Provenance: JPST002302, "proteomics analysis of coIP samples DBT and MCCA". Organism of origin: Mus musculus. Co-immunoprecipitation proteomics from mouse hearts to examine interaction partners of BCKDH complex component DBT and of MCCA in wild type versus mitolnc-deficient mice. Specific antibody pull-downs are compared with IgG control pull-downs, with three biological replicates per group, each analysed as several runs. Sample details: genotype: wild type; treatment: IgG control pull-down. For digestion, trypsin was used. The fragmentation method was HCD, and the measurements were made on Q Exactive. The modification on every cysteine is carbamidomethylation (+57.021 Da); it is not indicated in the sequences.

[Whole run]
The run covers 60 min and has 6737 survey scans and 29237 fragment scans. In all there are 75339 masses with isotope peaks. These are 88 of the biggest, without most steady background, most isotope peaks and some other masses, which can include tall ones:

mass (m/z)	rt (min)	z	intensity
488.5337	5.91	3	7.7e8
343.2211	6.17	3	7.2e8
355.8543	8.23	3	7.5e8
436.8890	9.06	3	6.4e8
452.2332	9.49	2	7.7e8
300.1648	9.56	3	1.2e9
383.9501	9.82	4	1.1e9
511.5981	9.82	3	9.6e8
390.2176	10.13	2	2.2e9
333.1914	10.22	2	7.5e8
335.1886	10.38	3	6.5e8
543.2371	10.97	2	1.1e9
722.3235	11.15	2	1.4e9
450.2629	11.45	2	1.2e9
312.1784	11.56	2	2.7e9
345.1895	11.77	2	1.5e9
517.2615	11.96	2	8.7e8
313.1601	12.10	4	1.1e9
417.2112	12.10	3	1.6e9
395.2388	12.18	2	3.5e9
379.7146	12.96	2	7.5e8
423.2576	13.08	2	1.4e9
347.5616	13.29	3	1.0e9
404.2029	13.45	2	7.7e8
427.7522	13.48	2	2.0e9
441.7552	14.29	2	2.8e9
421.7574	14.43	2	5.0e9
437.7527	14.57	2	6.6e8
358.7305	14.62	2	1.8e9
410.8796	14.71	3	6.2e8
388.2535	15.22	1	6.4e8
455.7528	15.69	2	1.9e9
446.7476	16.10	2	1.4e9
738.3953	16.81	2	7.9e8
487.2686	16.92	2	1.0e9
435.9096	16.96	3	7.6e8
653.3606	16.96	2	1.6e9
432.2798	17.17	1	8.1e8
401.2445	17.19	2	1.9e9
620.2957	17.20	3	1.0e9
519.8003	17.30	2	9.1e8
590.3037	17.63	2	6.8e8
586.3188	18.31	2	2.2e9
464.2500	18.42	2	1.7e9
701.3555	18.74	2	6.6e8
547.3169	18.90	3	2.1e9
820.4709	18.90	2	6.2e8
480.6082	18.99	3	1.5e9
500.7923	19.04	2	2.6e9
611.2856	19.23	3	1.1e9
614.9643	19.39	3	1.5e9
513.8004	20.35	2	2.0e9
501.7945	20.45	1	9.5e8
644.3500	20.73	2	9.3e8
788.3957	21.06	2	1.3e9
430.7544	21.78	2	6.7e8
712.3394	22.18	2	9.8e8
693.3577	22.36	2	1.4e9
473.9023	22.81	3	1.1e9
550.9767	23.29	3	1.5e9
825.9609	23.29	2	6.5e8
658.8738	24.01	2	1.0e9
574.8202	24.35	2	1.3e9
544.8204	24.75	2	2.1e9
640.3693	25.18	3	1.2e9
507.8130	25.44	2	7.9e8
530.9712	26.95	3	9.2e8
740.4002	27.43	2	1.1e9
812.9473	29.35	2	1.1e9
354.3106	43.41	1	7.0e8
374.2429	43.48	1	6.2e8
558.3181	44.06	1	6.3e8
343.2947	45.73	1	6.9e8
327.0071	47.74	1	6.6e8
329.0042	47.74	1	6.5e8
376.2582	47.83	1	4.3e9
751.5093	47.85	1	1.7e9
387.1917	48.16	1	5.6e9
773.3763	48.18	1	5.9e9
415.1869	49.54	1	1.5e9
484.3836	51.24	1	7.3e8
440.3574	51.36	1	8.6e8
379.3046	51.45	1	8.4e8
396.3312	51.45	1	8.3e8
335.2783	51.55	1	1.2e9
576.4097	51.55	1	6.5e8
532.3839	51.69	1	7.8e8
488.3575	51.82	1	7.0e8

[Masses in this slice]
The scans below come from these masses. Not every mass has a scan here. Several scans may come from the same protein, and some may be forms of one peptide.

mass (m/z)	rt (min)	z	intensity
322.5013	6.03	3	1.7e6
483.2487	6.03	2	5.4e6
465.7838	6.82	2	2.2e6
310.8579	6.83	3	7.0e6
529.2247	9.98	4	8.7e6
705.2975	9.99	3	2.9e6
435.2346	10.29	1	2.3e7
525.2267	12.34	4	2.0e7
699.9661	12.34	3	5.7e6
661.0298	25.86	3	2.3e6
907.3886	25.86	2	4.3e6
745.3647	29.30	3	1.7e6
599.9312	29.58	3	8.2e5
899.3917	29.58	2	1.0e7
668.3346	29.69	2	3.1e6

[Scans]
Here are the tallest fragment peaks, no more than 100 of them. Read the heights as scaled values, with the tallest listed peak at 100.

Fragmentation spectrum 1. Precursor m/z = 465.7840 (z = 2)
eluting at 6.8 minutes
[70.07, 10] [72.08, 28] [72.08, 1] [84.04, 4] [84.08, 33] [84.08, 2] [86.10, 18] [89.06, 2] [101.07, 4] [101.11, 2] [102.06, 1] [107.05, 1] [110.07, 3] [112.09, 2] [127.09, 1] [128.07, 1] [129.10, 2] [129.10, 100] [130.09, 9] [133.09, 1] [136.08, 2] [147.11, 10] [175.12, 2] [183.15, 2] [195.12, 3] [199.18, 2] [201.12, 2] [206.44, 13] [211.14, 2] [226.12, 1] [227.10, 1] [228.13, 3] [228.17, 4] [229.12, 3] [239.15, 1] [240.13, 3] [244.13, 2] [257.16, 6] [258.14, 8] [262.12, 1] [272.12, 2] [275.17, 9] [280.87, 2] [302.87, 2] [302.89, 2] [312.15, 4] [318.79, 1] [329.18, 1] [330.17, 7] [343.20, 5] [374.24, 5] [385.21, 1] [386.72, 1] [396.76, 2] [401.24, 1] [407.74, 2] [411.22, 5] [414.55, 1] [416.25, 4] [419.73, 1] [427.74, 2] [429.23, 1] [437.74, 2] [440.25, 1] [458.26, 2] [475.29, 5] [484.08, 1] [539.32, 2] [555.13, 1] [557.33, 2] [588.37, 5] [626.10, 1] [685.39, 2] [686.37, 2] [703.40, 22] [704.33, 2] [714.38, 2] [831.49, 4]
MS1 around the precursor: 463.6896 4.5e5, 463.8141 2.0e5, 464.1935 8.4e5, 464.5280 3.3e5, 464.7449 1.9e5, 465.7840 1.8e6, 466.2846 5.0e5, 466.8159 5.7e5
Peaks accounted for: 147.11 (y1 +K), 275.17 (y2 +Q), 374.24 (y3 +V), 475.29 (y4 +T), 588.37 (y5 +L), 703.40 (y6 +D), 831.49 (y7 +K), 416.25 (y7(2+)), 228.17 (b2 +VK), 343.20 (b3 +D), 557.33 (b5 +LT), 129.10 (y1-H2O), 130.09 (y1-NH3), 257.16 (y2-H2O), 258.14 (y2-NH3), 458.26 (y4-NH3), 685.39 (y6-H2O), 686.37 (y6-NH3), 407.74 (y7-NH3(2+)), 211.14 (b2-NH3), 539.32 (b5-H2O), 312.15 (int DLT-H2O), 329.18 (int TVQ), 330.17 (int DLT), 429.23 (int DLTV), 72.08 (V immonium), 84.04 (Q-NH3 immonium), 84.08 (K-NH3 immonium), 86.10 (L/I immonium), 101.07 (Q immonium), 101.11 (K immonium)
Call: VKDLTVQK
Assignment confidence: 99%

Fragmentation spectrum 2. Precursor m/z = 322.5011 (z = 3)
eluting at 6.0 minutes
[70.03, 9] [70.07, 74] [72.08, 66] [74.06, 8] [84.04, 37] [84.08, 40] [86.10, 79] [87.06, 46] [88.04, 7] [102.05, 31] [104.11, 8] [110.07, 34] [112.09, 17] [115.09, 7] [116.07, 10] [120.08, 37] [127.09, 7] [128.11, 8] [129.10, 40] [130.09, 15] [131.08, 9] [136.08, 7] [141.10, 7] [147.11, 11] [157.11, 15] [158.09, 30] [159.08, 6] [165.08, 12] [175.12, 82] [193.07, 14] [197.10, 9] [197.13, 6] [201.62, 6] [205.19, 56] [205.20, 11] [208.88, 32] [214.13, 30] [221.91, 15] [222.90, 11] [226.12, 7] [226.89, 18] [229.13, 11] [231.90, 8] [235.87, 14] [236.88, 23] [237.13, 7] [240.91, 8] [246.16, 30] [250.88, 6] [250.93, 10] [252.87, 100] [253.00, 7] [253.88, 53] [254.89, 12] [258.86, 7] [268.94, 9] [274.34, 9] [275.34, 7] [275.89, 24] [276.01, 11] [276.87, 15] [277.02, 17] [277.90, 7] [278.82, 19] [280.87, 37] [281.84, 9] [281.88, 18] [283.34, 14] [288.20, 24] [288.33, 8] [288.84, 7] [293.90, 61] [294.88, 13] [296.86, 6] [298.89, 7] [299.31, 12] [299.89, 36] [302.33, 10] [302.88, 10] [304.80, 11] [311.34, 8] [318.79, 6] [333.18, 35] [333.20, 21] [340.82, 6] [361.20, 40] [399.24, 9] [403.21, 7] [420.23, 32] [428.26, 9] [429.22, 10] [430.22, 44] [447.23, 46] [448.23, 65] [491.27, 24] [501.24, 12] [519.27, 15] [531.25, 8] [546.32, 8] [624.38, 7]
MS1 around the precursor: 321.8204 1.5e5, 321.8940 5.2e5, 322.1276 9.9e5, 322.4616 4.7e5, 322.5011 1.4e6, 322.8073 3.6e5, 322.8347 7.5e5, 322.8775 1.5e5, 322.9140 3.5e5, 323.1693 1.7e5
Peaks accounted for: 175.12 (y1 +R), 246.16 (y2 +A), 333.18 (y3 +S), 447.23 (y4 +N), 214.13 (b2 +RG), 361.20 (b3 +F), 448.23 (b4 +S), 519.27 (b5 +A), 157.11 (y1-H2O), 158.09 (y1-NH3), 229.13 (y2-NH3), 429.22 (y4-H2O), 501.24 (y5-NH3), 197.10 (b2-NH3), 430.22 (b4-H2O), 333.20 (a3), 420.23 (a4), 491.27 (a5), 87.06 (N immonium), 112.09 (R-NH3 immonium), 120.08 (F immonium)
Call: RGFSANSAR
Assignment confidence: 99%

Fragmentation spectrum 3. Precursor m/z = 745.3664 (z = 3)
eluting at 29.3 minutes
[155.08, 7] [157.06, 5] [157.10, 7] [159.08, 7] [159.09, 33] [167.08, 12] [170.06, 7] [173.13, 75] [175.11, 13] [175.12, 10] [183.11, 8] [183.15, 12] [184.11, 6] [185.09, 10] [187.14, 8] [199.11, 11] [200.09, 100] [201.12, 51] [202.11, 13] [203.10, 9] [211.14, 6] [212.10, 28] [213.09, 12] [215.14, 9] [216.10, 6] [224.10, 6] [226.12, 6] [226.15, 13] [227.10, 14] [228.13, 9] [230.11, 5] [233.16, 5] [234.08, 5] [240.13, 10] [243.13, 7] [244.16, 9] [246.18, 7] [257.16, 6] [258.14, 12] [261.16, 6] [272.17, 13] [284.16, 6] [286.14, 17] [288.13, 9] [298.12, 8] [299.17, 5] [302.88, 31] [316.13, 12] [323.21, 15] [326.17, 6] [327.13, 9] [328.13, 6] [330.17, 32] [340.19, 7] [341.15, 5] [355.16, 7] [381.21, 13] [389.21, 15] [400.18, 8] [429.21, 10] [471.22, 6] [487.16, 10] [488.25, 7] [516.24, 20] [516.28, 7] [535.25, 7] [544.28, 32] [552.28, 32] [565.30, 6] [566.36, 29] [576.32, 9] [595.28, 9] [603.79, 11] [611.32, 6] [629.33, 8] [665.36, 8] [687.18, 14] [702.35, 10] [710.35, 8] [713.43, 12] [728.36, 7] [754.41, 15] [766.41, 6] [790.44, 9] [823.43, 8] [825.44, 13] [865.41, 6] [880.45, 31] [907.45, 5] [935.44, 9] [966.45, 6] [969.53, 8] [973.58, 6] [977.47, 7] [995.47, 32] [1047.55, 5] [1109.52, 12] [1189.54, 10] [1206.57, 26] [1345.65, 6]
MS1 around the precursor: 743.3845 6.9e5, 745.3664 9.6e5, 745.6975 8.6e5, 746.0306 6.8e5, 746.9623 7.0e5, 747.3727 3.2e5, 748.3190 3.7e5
Peaks accounted for: 389.21 (y3 +NQK), 552.28 (y4 +Y), 665.36 (y5 +I), 766.41 (y6 +T), 823.43 (y7 +G), 880.45 (y8 +G), 995.47 (y9 +N(deam)), 1109.52 (y10 +N), 1206.57 (y11 +P), 603.79 (y11(2+)), 201.12 (b2 +SL), 330.17 (b3 +E), 516.24 (b4 +W), 629.33 (b5 +I), 257.16 (y2-H2O), 258.14 (y2-NH3), 535.25 (y4-NH3), 977.47 (y9-H2O), 1189.54 (y11-NH3), 595.28 (y11-NH3(2+)), 183.11 (b2-H2O), 611.32 (b5-H2O), 173.13 (a2), 488.25 (a4), 216.10 (int GGT), 286.14 (int IGD), 327.13 (int PNN(deam)), 400.18 (int GDIN), 429.21 (int LEW), 159.09 (W immonium)
Call: SLEWIGDINPNN(deam)GGTIYNQK
Assignment confidence: 90%

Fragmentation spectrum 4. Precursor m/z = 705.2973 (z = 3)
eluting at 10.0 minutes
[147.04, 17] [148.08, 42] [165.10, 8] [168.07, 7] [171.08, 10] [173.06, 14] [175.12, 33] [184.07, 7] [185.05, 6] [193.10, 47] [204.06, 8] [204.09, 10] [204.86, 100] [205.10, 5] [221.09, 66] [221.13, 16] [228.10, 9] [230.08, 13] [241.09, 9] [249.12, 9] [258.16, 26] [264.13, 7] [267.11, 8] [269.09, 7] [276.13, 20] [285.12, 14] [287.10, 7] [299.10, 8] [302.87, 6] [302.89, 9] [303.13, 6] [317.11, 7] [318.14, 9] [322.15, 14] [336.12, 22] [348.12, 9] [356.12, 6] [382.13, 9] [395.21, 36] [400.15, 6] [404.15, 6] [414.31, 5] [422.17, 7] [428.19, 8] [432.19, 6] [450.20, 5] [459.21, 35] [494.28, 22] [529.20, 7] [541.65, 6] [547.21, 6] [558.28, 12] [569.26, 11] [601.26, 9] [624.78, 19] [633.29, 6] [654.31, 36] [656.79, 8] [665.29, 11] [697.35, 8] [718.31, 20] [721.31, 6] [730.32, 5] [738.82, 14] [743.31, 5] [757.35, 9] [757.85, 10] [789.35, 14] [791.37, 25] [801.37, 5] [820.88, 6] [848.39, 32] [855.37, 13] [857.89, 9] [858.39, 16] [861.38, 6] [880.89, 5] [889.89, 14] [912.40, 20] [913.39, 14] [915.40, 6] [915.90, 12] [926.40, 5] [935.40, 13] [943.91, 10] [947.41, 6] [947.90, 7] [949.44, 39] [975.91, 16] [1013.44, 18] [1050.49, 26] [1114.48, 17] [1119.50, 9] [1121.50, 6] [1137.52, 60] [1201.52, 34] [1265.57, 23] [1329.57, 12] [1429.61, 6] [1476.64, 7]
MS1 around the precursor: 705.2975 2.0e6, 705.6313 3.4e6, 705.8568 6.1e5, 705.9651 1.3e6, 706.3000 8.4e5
Peaks accounted for: 175.12 (y1 +R), 322.15 (y2 +M(ox)), 459.21 (y3 +H), 558.28 (y4 +V), 718.31 (y5 +C), 855.37 (y6 +H), 428.19 (y6(2+)), 912.40 (y7 +G), 1013.44 (y8 +T), 1114.48 (y9 +T), 1201.52 (y10 +S), 601.26 (y10(2+)), 1329.57 (y11 +Q), 665.29 (y11(2+)), 1476.64 (y12 +F), 738.82 (y12(2+)), 789.35 (y13(2+) +T), 861.38 (y15(2+) +GS), 889.89 (y16(2+) +G), 947.41 (y17(2+) +D), 975.91 (y18(2+) +G), 221.09 (b2 +YG), 336.12 (b3 +D), 258.16 (y2-CH4SO), 395.21 (y3-CH4SO), 494.28 (y4-CH4SO), 654.31 (y5-CH4SO), 791.37 (y6-CH4SO), 848.39 (y7-CH4SO), 949.44 (y8-CH4SO), 1050.49 (y9-CH4SO), 1137.52 (y10-CH4SO), 569.26 (y10-CH4SO(2+)), 1265.57 (y11-CH4SO), 633.29 (y11-CH4SO(2+)), 656.79 (y11-NH3(2+)), 730.32 (y12-NH3(2+)), 757.35 (y13-CH4SO(2+)), 857.89 (y16-CH4SO(2+)), 880.89 (y16-H2O(2+)), 915.40 (y17-CH4SO(2+)), 943.91 (y18-CH4SO(2+)), 193.10 (a2), 230.08 (int GDG), 287.10 (int GDGG), 303.13 (int GGST), 317.11 (int DGGS), 757.85 (y13-CH4SO(2+) iso1), 858.39 (y16-CH4SO(2+) iso1), 915.90 (y17-CH4SO(2+) iso1), 947.90 (y17(2+) iso1)
Call: YGDGGSTFQSTTGHCVHM(ox)R
Assignment confidence: 99%

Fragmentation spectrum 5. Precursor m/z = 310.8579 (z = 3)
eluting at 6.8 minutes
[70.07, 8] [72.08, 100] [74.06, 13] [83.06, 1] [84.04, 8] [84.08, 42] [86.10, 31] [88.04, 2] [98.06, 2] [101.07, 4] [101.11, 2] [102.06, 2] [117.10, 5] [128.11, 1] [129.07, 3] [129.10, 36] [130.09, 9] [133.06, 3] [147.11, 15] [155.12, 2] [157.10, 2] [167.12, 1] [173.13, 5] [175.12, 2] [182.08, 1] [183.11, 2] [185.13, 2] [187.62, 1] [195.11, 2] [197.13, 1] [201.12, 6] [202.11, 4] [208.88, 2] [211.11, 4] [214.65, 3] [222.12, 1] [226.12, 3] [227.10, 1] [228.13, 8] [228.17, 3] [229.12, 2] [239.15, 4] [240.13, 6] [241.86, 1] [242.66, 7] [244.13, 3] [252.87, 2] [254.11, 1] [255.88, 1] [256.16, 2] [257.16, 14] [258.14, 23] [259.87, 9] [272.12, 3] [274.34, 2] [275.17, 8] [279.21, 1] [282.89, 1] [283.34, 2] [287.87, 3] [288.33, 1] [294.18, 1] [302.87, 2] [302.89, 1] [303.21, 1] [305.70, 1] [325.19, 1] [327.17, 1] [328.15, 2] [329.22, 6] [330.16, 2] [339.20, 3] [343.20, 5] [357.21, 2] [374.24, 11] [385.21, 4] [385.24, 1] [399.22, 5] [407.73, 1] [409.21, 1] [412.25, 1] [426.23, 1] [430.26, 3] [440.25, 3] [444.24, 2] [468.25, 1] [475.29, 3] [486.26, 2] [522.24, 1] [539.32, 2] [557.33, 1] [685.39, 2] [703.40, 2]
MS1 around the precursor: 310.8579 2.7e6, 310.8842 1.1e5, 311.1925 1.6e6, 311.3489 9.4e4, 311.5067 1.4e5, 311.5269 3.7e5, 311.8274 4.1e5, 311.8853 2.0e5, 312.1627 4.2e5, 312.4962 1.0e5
The same neutral mass as scan 1, in a different charge state and at about the same time. Shared peaks include that scan's b2, b3, b5, y1, y2, y3, y4 and y6.
Peaks accounted for: 147.11 (y1 +K), 74.06 (y1(2+)), 275.17 (y2 +Q), 374.24 (y3 +V), 187.62 (y3(2+)), 475.29 (y4 +T), 703.40 (y6 +DL), 228.17 (b2 +VK), 343.20 (b3 +D), 557.33 (b5 +LT), 129.10 (y1-H2O), 130.09 (y1-NH3), 257.16 (y2-H2O), 258.14 (y2-NH3), 357.21 (y3-NH3), 685.39 (y6-H2O), 407.73 (y7-NH3(2+)), 325.19 (b3-H2O), 539.32 (b5-H2O), 173.13 (int TV-CO), 183.11 (int TV-H2O), 201.12 (int TV), 228.13 (int VQ), 229.12 (int DL), 244.13 (int KD), 330.16 (int DLT), 72.08 (V immonium), 84.04 (Q-NH3 immonium), 84.08 (K-NH3 immonium), 86.10 (L/I immonium), 88.04 (D immonium), 101.07 (Q immonium), 101.11 (K immonium)
Call: VKDLTVQK
Assignment confidence: 99%

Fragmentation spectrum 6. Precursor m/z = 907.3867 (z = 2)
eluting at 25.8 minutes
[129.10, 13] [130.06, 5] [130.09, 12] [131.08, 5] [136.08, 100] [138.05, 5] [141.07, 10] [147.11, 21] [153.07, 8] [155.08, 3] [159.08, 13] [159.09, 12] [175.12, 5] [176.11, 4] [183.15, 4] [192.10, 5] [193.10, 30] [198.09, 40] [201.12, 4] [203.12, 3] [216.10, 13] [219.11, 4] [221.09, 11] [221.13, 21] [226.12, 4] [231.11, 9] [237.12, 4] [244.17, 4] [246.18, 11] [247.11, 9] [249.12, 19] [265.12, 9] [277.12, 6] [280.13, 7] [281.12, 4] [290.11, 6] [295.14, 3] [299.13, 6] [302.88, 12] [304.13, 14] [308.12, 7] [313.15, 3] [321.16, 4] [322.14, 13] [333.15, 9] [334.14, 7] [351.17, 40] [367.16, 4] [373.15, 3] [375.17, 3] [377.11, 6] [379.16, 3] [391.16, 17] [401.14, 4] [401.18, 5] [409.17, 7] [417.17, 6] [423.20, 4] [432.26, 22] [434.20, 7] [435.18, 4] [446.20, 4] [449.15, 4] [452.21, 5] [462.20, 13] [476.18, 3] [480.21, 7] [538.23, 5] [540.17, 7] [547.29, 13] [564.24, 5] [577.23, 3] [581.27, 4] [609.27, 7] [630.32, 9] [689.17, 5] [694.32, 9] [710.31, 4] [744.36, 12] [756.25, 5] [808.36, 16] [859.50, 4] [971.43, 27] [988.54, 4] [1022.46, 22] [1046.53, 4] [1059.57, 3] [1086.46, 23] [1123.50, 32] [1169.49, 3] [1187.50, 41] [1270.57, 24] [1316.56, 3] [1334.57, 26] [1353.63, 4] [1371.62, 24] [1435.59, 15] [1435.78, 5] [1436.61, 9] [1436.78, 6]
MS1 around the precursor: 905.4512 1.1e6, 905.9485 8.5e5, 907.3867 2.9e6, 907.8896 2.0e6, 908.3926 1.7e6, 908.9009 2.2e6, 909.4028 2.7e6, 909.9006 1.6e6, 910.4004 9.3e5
Peaks accounted for: 147.11 (y1 +K), 246.18 (y2 +V), 432.26 (y3 +W), 547.29 (y4 +D), 694.32 (y5 +M(ox)), 808.36 (y6 +N), 971.43 (y7 +Y), 1086.46 (y8 +D), 1187.50 (y9 +T), 1334.57 (y10 +F), 159.08 (b2 +AS), 216.10 (b3 +G), 379.16 (b4 +Y), 480.21 (b5 +T), 129.10 (y1-H2O), 130.09 (y1-NH3), 630.32 (y5-CH4SO), 744.36 (y6-CH4SO), 1022.46 (y8-CH4SO), 1123.50 (y9-CH4SO), 1169.49 (y9-H2O), 1270.57 (y10-CH4SO), 1316.56 (y10-H2O), 1371.62 (y11-CH4SO), 141.07 (b2-H2O), 198.09 (b3-H2O), 462.20 (b5-H2O), 609.27 (b6-H2O), 710.31 (b7-H2O), 131.08 (a2), 351.17 (a4), 452.21 (a5), 193.10 (int GY-CO), 221.09 (int GY), 221.13 (int TF-CO), 231.11 (int TF-H2O), 237.12 (int YT-CO), 247.11 (int YT-H2O), 249.12 (int TF), 265.12 (int YT), 290.11 (int SGY-H2O), 304.13 (int GYT-H2O), 308.12 (int SGY), 322.14 (int GYT), 377.11 (int NM(ox)D), 401.18 (int DWV), 409.17 (int SGYT), 449.15 (int M(ox)DW), 540.17 (int DYNM(ox)), 136.08 (Y immonium), 159.09 (W immonium)
Call: ASGYTFTDYNM(ox)DWVK
Assignment confidence: 99%

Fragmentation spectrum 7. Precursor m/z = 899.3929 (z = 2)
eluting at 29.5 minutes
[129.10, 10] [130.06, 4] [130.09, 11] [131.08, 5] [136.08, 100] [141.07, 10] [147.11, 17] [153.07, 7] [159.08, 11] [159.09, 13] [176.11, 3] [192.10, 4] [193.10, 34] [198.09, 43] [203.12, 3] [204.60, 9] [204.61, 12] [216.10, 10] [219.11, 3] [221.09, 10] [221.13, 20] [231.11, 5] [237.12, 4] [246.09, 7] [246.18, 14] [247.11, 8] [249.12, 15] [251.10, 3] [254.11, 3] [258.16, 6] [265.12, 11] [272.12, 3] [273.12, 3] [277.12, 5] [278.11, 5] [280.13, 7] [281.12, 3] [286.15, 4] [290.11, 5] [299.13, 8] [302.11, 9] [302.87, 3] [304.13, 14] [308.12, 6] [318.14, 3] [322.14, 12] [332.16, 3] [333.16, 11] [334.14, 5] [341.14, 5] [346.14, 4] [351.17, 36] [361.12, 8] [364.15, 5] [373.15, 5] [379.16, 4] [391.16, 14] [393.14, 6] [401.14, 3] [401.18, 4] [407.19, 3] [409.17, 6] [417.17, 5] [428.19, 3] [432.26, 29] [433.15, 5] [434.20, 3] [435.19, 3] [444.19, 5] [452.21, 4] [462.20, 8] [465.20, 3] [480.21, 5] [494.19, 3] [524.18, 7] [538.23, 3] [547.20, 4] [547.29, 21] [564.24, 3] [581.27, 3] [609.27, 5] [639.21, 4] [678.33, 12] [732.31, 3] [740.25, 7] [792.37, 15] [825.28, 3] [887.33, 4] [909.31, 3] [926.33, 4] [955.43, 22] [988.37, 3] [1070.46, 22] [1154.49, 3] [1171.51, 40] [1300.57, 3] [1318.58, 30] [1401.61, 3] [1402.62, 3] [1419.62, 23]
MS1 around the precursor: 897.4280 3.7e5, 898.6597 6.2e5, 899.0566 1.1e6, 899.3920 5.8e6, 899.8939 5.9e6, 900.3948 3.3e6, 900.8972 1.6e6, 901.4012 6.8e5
Relative to scan 6, the neutral mass is about 15.99 Da lighter. Recurring here: that scan's b2, b3, b4, b5, y1, y2, y3 and y4. Shifted by that mass: scan 6's y5 to 678.33, y6 to 792.37, y7 to 955.43, y8 to 1070.46, y9 to 1171.51.
Peaks accounted for: 147.11 (y1 +K), 246.18 (y2 +V), 432.26 (y3 +W), 547.29 (y4 +D), 678.33 (y5 +M), 792.37 (y6 +N), 955.43 (y7 +Y), 1070.46 (y8 +D), 1171.51 (y9 +T), 1318.58 (y10 +F), 1419.62 (y11 +T), 159.08 (b2 +AS), 216.10 (b3 +G), 379.16 (b4 +Y), 480.21 (b5 +T), 129.10 (y1-H2O), 130.09 (y1-NH3), 1154.49 (y9-NH3), 1300.57 (y10-H2O), 1401.61 (y11-H2O), 141.07 (b2-H2O), 198.09 (b3-H2O), 462.20 (b5-H2O), 609.27 (b6-H2O), 131.08 (a2), 351.17 (a4), 452.21 (a5), 193.10 (int GY-CO), 221.09 (int GY), 221.13 (int TF-CO), 231.11 (int TF-H2O), 237.12 (int YT-CO), 246.09 (int NM), 247.11 (int YT-H2O), 249.12 (int TF), 258.16 (int WV-CO), 265.12 (int YT), 278.11 (int YN), 286.15 (int WV), 290.11 (int SGY-H2O), 302.11 (int DW), 304.13 (int GYT-H2O), 308.12 (int SGY), 322.14 (int GYT), 346.14 (int FTD-H2O), 361.12 (int NMD), 364.15 (int FTD), 393.14 (int DYN), 401.18 (int DWV), 409.17 (int SGYT), 433.15 (int MDW), 465.20 (int TFTD), 494.19 (int TDYN), 524.18 (int DYNM), 547.20 (int NMDW), 136.08 (Y immonium), 159.09 (W immonium), 1402.62 (y11-H2O iso1)
Call: ASGYTFTDYNMDWVK
Assignment confidence: 99%

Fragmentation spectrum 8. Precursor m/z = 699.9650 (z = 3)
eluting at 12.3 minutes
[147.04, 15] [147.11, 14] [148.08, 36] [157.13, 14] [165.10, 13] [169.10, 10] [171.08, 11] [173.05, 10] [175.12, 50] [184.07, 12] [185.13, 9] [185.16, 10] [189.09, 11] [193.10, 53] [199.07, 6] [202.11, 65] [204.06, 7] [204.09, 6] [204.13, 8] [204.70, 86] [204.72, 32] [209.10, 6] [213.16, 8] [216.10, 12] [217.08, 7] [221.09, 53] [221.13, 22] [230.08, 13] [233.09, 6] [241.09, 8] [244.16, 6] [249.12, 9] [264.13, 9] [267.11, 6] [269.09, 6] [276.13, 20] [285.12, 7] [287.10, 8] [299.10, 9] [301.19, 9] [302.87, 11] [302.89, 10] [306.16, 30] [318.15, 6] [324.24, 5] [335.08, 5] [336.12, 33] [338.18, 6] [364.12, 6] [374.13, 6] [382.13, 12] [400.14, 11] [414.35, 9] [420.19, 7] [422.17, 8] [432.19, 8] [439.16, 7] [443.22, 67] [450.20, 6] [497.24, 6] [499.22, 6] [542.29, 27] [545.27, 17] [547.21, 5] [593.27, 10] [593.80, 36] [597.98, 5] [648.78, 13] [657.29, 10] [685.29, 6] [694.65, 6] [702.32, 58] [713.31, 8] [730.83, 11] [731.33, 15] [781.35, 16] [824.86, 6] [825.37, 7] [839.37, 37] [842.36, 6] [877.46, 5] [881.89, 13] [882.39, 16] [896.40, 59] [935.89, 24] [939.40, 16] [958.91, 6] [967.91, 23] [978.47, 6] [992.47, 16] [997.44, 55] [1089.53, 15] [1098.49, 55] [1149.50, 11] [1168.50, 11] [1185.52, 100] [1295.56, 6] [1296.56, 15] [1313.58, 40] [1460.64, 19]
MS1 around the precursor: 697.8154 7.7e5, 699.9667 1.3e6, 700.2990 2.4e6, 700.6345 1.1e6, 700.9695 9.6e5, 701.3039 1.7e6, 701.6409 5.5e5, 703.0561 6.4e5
Compared with scan 4, this peptide measures about 16.00 Da lighter. Shared peaks include scan 4's b2, b3 and y1. Shifted by that mass: that scan's y2 to 306.16, y3 to 443.22, y4 to 542.29, y5 to 702.32, y6 to 839.37.
Peaks accounted for: 175.12 (y1 +R), 306.16 (y2 +M), 443.22 (y3 +H), 542.29 (y4 +V), 702.32 (y5 +C), 839.37 (y6 +H), 420.19 (y6(2+)), 896.40 (y7 +G), 997.44 (y8 +T), 499.22 (y8(2+)), 1098.49 (y9 +T), 1185.52 (y10 +S), 593.27 (y10(2+)), 1313.58 (y11 +Q), 657.29 (y11(2+)), 1460.64 (y12 +F), 730.83 (y12(2+)), 781.35 (y13(2+) +T), 824.86 (y14(2+) +S), 881.89 (y16(2+) +GG), 939.40 (y17(2+) +D), 967.91 (y18(2+) +G), 221.09 (b2 +YG), 336.12 (b3 +D), 685.29 (y5-NH3), 1168.50 (y10-NH3), 1295.56 (y11-H2O), 1296.56 (y11-NH3), 648.78 (y11-NH3(2+)), 958.91 (y18-H2O(2+)), 193.10 (a2), 171.08 (int ST-H2O), 173.05 (int GD), 189.09 (int ST), 216.10 (int QS), 221.13 (int TF-CO), 230.08 (int GDG), 249.12 (int TF), 276.13 (int FQ), 287.10 (int GDGG), 731.33 (y12(2+) iso1), 825.37 (y14(2+) iso1), 882.39 (y16(2+) iso1)
Call: YGDGGSTFQSTTGHCVHMR
Assignment confidence: 99%

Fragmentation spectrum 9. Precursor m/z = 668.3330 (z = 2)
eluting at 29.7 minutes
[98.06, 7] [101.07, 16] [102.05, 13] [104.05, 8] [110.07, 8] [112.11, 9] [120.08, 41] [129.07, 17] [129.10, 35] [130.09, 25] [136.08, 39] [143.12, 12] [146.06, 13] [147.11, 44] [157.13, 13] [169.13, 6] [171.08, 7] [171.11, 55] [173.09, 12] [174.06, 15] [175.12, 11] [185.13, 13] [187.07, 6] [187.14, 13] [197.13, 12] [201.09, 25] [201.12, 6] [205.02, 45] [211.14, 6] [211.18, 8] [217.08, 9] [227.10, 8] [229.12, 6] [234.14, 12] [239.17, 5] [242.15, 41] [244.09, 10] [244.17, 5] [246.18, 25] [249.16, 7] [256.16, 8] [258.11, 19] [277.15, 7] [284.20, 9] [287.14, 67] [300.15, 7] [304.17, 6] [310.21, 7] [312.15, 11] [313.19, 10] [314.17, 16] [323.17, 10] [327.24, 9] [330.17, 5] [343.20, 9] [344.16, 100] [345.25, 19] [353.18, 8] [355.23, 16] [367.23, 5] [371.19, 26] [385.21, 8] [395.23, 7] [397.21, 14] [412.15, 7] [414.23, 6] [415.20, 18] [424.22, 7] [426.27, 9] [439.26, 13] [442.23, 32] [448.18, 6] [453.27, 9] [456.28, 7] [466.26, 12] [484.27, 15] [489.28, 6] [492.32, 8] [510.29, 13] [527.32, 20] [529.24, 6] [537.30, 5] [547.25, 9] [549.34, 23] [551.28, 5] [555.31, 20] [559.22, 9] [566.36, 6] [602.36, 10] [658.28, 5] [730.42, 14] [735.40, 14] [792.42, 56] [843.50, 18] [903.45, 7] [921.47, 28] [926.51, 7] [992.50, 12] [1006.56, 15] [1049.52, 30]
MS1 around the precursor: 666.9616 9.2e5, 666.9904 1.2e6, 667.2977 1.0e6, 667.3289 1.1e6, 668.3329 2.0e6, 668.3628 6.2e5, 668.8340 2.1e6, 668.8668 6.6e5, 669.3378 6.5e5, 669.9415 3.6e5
Peaks accounted for: 147.11 (y1 +K), 246.18 (y2 +V), 345.25 (y3 +V), 492.32 (y4 +F), 549.34 (y5 +G), 735.40 (y7 +GE), 792.42 (y8 +G), 921.47 (y9 +E), 992.50 (y10 +A), 1049.52 (y11 +G), 174.06 (b1 +(ac)-M), 287.14 (b2 +L), 344.16 (b3 +G), 415.20 (b4 +A), 658.28 (b7 +EGG), 129.10 (y1-H2O), 130.09 (y1-NH3), 327.24 (y3-H2O), 903.45 (y9-H2O), 146.06 (a1), 242.15 (int LGA), 244.09 (int EGG), 258.11 (int GAE), 304.17 (int GFV), 371.19 (int LGAE), 102.05 (E immonium), 104.05 (M immonium), 120.08 (F immonium)
Call: (ac)-MLGAEGGEGFVVK
Assignment confidence: 99%

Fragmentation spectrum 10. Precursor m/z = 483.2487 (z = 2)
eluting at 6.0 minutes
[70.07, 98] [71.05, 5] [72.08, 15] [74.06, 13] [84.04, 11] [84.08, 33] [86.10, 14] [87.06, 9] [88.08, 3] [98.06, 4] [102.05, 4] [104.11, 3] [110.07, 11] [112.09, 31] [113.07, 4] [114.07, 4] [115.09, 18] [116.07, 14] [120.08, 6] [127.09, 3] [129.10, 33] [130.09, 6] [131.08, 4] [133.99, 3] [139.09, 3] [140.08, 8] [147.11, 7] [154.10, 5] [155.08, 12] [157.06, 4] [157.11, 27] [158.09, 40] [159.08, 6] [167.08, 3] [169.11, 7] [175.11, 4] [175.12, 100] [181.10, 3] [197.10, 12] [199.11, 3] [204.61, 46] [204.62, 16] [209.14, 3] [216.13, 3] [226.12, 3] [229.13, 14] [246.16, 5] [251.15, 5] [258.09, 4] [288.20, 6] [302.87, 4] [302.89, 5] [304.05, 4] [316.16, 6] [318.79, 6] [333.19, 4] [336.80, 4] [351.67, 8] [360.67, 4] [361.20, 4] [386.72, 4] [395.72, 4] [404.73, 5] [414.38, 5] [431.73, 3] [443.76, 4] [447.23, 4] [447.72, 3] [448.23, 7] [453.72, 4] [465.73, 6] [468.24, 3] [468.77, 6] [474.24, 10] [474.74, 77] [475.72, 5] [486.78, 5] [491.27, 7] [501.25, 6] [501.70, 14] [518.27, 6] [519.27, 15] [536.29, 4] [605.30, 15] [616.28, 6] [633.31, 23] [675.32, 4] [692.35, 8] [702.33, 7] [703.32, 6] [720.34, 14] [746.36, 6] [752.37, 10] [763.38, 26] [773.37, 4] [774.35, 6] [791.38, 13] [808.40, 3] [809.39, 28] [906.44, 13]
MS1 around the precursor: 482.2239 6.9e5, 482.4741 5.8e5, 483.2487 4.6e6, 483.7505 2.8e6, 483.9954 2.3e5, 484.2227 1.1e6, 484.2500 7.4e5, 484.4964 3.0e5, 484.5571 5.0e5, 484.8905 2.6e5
The same neutral mass as scan 2, at another charge and at about the same time. Recurring here: scan 2's b3, b4, b5, y1, y2, y3 and y4.
Peaks accounted for: 175.12 (y1 +R), 246.16 (y2 +A), 333.19 (y3 +S), 447.23 (y4 +N), 518.27 (y5 +A), 605.30 (y6 +S), 752.37 (y7 +F), 809.39 (y8 +G), 361.20 (b3 +RGF), 448.23 (b4 +S), 519.27 (b5 +A), 633.31 (b6 +N), 720.34 (b7 +S), 360.67 (b7(2+)), 791.38 (b8 +A), 157.11 (y1-H2O), 158.09 (y1-NH3), 229.13 (y2-NH3), 316.16 (y3-NH3), 197.10 (b2-NH3), 616.28 (b6-NH3), 702.33 (b7-H2O), 703.32 (b7-NH3), 351.67 (b7-H2O(2+)), 773.37 (b8-H2O), 774.35 (b8-NH3), 491.27 (a5), 692.35 (a7), 763.38 (a8), 474.24 (parent-H2O(2+)), 474.74 (parent-NH3(2+)), 131.08 (int SA-CO), 159.08 (int SA), 87.06 (N immonium), 112.09 (R-NH3 immonium), 120.08 (F immonium)
Call: RGFSANSAR
Assignment confidence: 99%

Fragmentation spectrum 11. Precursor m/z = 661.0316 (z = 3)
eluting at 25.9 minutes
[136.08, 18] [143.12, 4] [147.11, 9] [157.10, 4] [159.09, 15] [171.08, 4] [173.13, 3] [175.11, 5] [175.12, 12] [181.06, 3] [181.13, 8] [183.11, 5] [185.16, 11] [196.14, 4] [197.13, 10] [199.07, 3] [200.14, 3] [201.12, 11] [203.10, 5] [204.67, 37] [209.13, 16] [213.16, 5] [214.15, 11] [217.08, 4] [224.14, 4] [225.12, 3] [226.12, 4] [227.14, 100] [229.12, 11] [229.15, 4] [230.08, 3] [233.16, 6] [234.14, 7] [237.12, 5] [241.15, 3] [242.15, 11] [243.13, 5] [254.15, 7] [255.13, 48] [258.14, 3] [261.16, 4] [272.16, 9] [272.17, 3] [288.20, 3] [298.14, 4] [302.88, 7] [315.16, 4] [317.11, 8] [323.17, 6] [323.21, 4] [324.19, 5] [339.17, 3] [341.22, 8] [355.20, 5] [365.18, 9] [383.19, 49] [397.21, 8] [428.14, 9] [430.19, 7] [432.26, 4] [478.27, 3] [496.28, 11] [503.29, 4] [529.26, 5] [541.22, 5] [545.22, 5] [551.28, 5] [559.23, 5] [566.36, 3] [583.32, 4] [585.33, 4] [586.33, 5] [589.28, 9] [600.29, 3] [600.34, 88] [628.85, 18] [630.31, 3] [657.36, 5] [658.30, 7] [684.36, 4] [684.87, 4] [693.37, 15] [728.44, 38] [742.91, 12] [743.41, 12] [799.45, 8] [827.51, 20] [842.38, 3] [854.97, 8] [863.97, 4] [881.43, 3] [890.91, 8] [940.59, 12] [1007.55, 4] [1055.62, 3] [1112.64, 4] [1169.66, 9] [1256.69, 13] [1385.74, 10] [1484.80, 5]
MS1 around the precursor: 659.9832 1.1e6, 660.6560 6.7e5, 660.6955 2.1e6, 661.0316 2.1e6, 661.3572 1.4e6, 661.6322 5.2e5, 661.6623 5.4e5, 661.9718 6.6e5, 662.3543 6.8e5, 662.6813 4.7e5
Peaks accounted for: no ion series assigned
Call: not identified

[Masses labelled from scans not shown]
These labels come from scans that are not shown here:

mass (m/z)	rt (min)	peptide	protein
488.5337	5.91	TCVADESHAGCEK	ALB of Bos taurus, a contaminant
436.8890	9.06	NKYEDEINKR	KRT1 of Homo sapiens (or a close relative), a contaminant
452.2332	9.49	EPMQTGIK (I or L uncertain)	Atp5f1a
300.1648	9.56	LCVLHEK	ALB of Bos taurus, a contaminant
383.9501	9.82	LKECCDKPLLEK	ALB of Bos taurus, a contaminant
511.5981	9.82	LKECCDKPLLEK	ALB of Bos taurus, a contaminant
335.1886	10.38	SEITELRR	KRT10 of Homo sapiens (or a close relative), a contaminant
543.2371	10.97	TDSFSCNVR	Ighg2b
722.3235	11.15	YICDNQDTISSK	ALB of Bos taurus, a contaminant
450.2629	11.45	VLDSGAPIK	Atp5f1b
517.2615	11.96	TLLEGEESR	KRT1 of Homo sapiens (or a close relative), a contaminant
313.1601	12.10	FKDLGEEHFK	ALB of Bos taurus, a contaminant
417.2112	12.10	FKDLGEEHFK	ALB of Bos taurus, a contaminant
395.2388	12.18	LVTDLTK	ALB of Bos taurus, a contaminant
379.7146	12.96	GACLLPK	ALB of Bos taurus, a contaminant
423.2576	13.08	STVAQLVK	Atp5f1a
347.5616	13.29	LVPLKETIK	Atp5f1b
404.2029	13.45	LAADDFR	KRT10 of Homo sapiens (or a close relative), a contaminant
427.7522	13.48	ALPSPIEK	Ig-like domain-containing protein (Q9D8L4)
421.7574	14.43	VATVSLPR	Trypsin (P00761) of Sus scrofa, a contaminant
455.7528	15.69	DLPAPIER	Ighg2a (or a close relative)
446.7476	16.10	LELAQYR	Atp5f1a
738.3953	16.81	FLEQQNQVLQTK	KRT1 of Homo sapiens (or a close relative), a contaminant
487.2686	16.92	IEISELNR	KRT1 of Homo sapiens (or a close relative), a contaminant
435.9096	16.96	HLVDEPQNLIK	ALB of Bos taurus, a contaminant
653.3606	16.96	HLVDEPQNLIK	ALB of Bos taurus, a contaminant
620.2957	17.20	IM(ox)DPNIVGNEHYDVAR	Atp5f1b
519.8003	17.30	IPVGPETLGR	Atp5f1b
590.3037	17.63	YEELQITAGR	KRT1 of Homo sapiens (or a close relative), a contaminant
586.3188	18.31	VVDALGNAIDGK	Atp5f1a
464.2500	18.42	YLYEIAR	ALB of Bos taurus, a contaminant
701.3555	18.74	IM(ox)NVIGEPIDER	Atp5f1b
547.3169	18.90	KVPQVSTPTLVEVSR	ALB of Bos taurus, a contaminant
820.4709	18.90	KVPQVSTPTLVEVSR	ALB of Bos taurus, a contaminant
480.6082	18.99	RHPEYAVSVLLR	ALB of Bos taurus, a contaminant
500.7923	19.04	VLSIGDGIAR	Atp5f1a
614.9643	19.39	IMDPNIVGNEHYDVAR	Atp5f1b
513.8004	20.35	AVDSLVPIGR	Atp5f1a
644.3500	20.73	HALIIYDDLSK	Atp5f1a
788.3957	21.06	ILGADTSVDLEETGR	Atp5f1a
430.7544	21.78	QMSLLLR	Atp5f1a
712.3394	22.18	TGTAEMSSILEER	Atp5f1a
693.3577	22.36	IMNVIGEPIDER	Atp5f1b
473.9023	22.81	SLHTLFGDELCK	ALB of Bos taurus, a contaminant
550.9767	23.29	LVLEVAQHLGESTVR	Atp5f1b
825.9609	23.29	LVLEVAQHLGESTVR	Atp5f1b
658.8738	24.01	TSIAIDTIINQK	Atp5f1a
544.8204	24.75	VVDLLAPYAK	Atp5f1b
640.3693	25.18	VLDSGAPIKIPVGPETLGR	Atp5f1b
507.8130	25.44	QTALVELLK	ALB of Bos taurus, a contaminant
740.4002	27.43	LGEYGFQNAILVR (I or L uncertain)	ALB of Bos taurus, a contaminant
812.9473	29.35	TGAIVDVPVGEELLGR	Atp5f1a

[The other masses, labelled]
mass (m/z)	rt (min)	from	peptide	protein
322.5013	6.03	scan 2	RGFSANSAR	KRT6A of Homo sapiens (or a close relative), a contaminant
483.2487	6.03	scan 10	RGFSANSAR	KRT6A of Homo sapiens (or a close relative), a contaminant
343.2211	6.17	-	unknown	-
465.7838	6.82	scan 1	VKDLTVQK	Dars1
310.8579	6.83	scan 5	VKDLTVQK	Dars1
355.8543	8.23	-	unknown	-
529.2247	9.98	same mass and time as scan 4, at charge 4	YGDGGSTFQSTTGHCVHM(ox)R	Hnrnph1
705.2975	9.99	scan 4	YGDGGSTFQSTTGHCVHM(ox)R	Hnrnph1
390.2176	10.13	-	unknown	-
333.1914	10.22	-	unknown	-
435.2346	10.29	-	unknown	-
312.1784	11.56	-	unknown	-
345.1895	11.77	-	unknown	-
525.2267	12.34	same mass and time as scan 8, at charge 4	YGDGGSTFQSTTGHCVHMR	Hnrnph1
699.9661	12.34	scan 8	YGDGGSTFQSTTGHCVHMR	Hnrnph1
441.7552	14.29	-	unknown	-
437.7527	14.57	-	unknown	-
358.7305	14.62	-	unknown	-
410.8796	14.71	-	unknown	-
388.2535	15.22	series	likely a PEG-type polymer or detergent, one of a series with steps of C2H4O	-
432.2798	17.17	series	likely a PEG-type polymer or detergent, one of a series with steps of C2H4O	-
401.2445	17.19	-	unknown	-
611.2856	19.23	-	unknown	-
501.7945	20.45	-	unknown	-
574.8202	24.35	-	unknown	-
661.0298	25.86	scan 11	unknown	-
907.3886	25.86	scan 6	ASGYTFTDYNM(ox)DWVK	Ighv1-18
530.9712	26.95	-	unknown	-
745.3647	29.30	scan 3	SLEWIGDINPNN(deam)GGTIYNQK	Ighv1-18
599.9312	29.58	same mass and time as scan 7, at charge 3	ASGYTFTDYNMDWVK	Ighv1-18
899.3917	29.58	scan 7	ASGYTFTDYNMDWVK	Ighv1-18
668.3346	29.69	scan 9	(ac)-MLGAEGGEGFVVK	Hnrnph1
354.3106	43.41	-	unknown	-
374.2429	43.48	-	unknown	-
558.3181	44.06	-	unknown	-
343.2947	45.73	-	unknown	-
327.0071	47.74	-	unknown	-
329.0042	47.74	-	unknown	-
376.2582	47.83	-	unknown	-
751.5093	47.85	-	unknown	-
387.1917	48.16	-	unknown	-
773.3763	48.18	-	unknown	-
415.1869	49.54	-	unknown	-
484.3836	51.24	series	likely a PEG-type polymer or detergent, one of a series with steps of C2H4O	-
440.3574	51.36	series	likely a PEG-type polymer or detergent, one of a series with steps of C2H4O	-
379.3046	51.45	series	likely a PEG-type polymer or detergent, one of a series with steps of C2H4O	-
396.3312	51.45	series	likely a PEG-type polymer or detergent, one of a series with steps of C2H4O	-
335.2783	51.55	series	likely a PEG-type polymer or detergent, one of a series with steps of C2H4O	-
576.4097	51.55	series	likely a PEG-type polymer or detergent, one of a series with steps of C2H4O	-
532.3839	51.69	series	likely a PEG-type polymer or detergent, one of a series with steps of C2H4O	-
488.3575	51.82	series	likely a PEG-type polymer or detergent, one of a series with steps of C2H4O	-

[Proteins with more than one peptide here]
- Scans 3, 6 and 7: 2 peptides of Immunoglobulin heavy variable V1-18 (Ighv1-18, A0A0A6YXN4). These scans cover residues 43-57 and 63-82 of its 117 residues.
- Scans 4, 8 and 9: 2 peptides of Heterogeneous nuclear ribonucleoprotein H (Hnrnph1, O35737). These scans cover residues 2-14 and 276-294 of its 449 residues.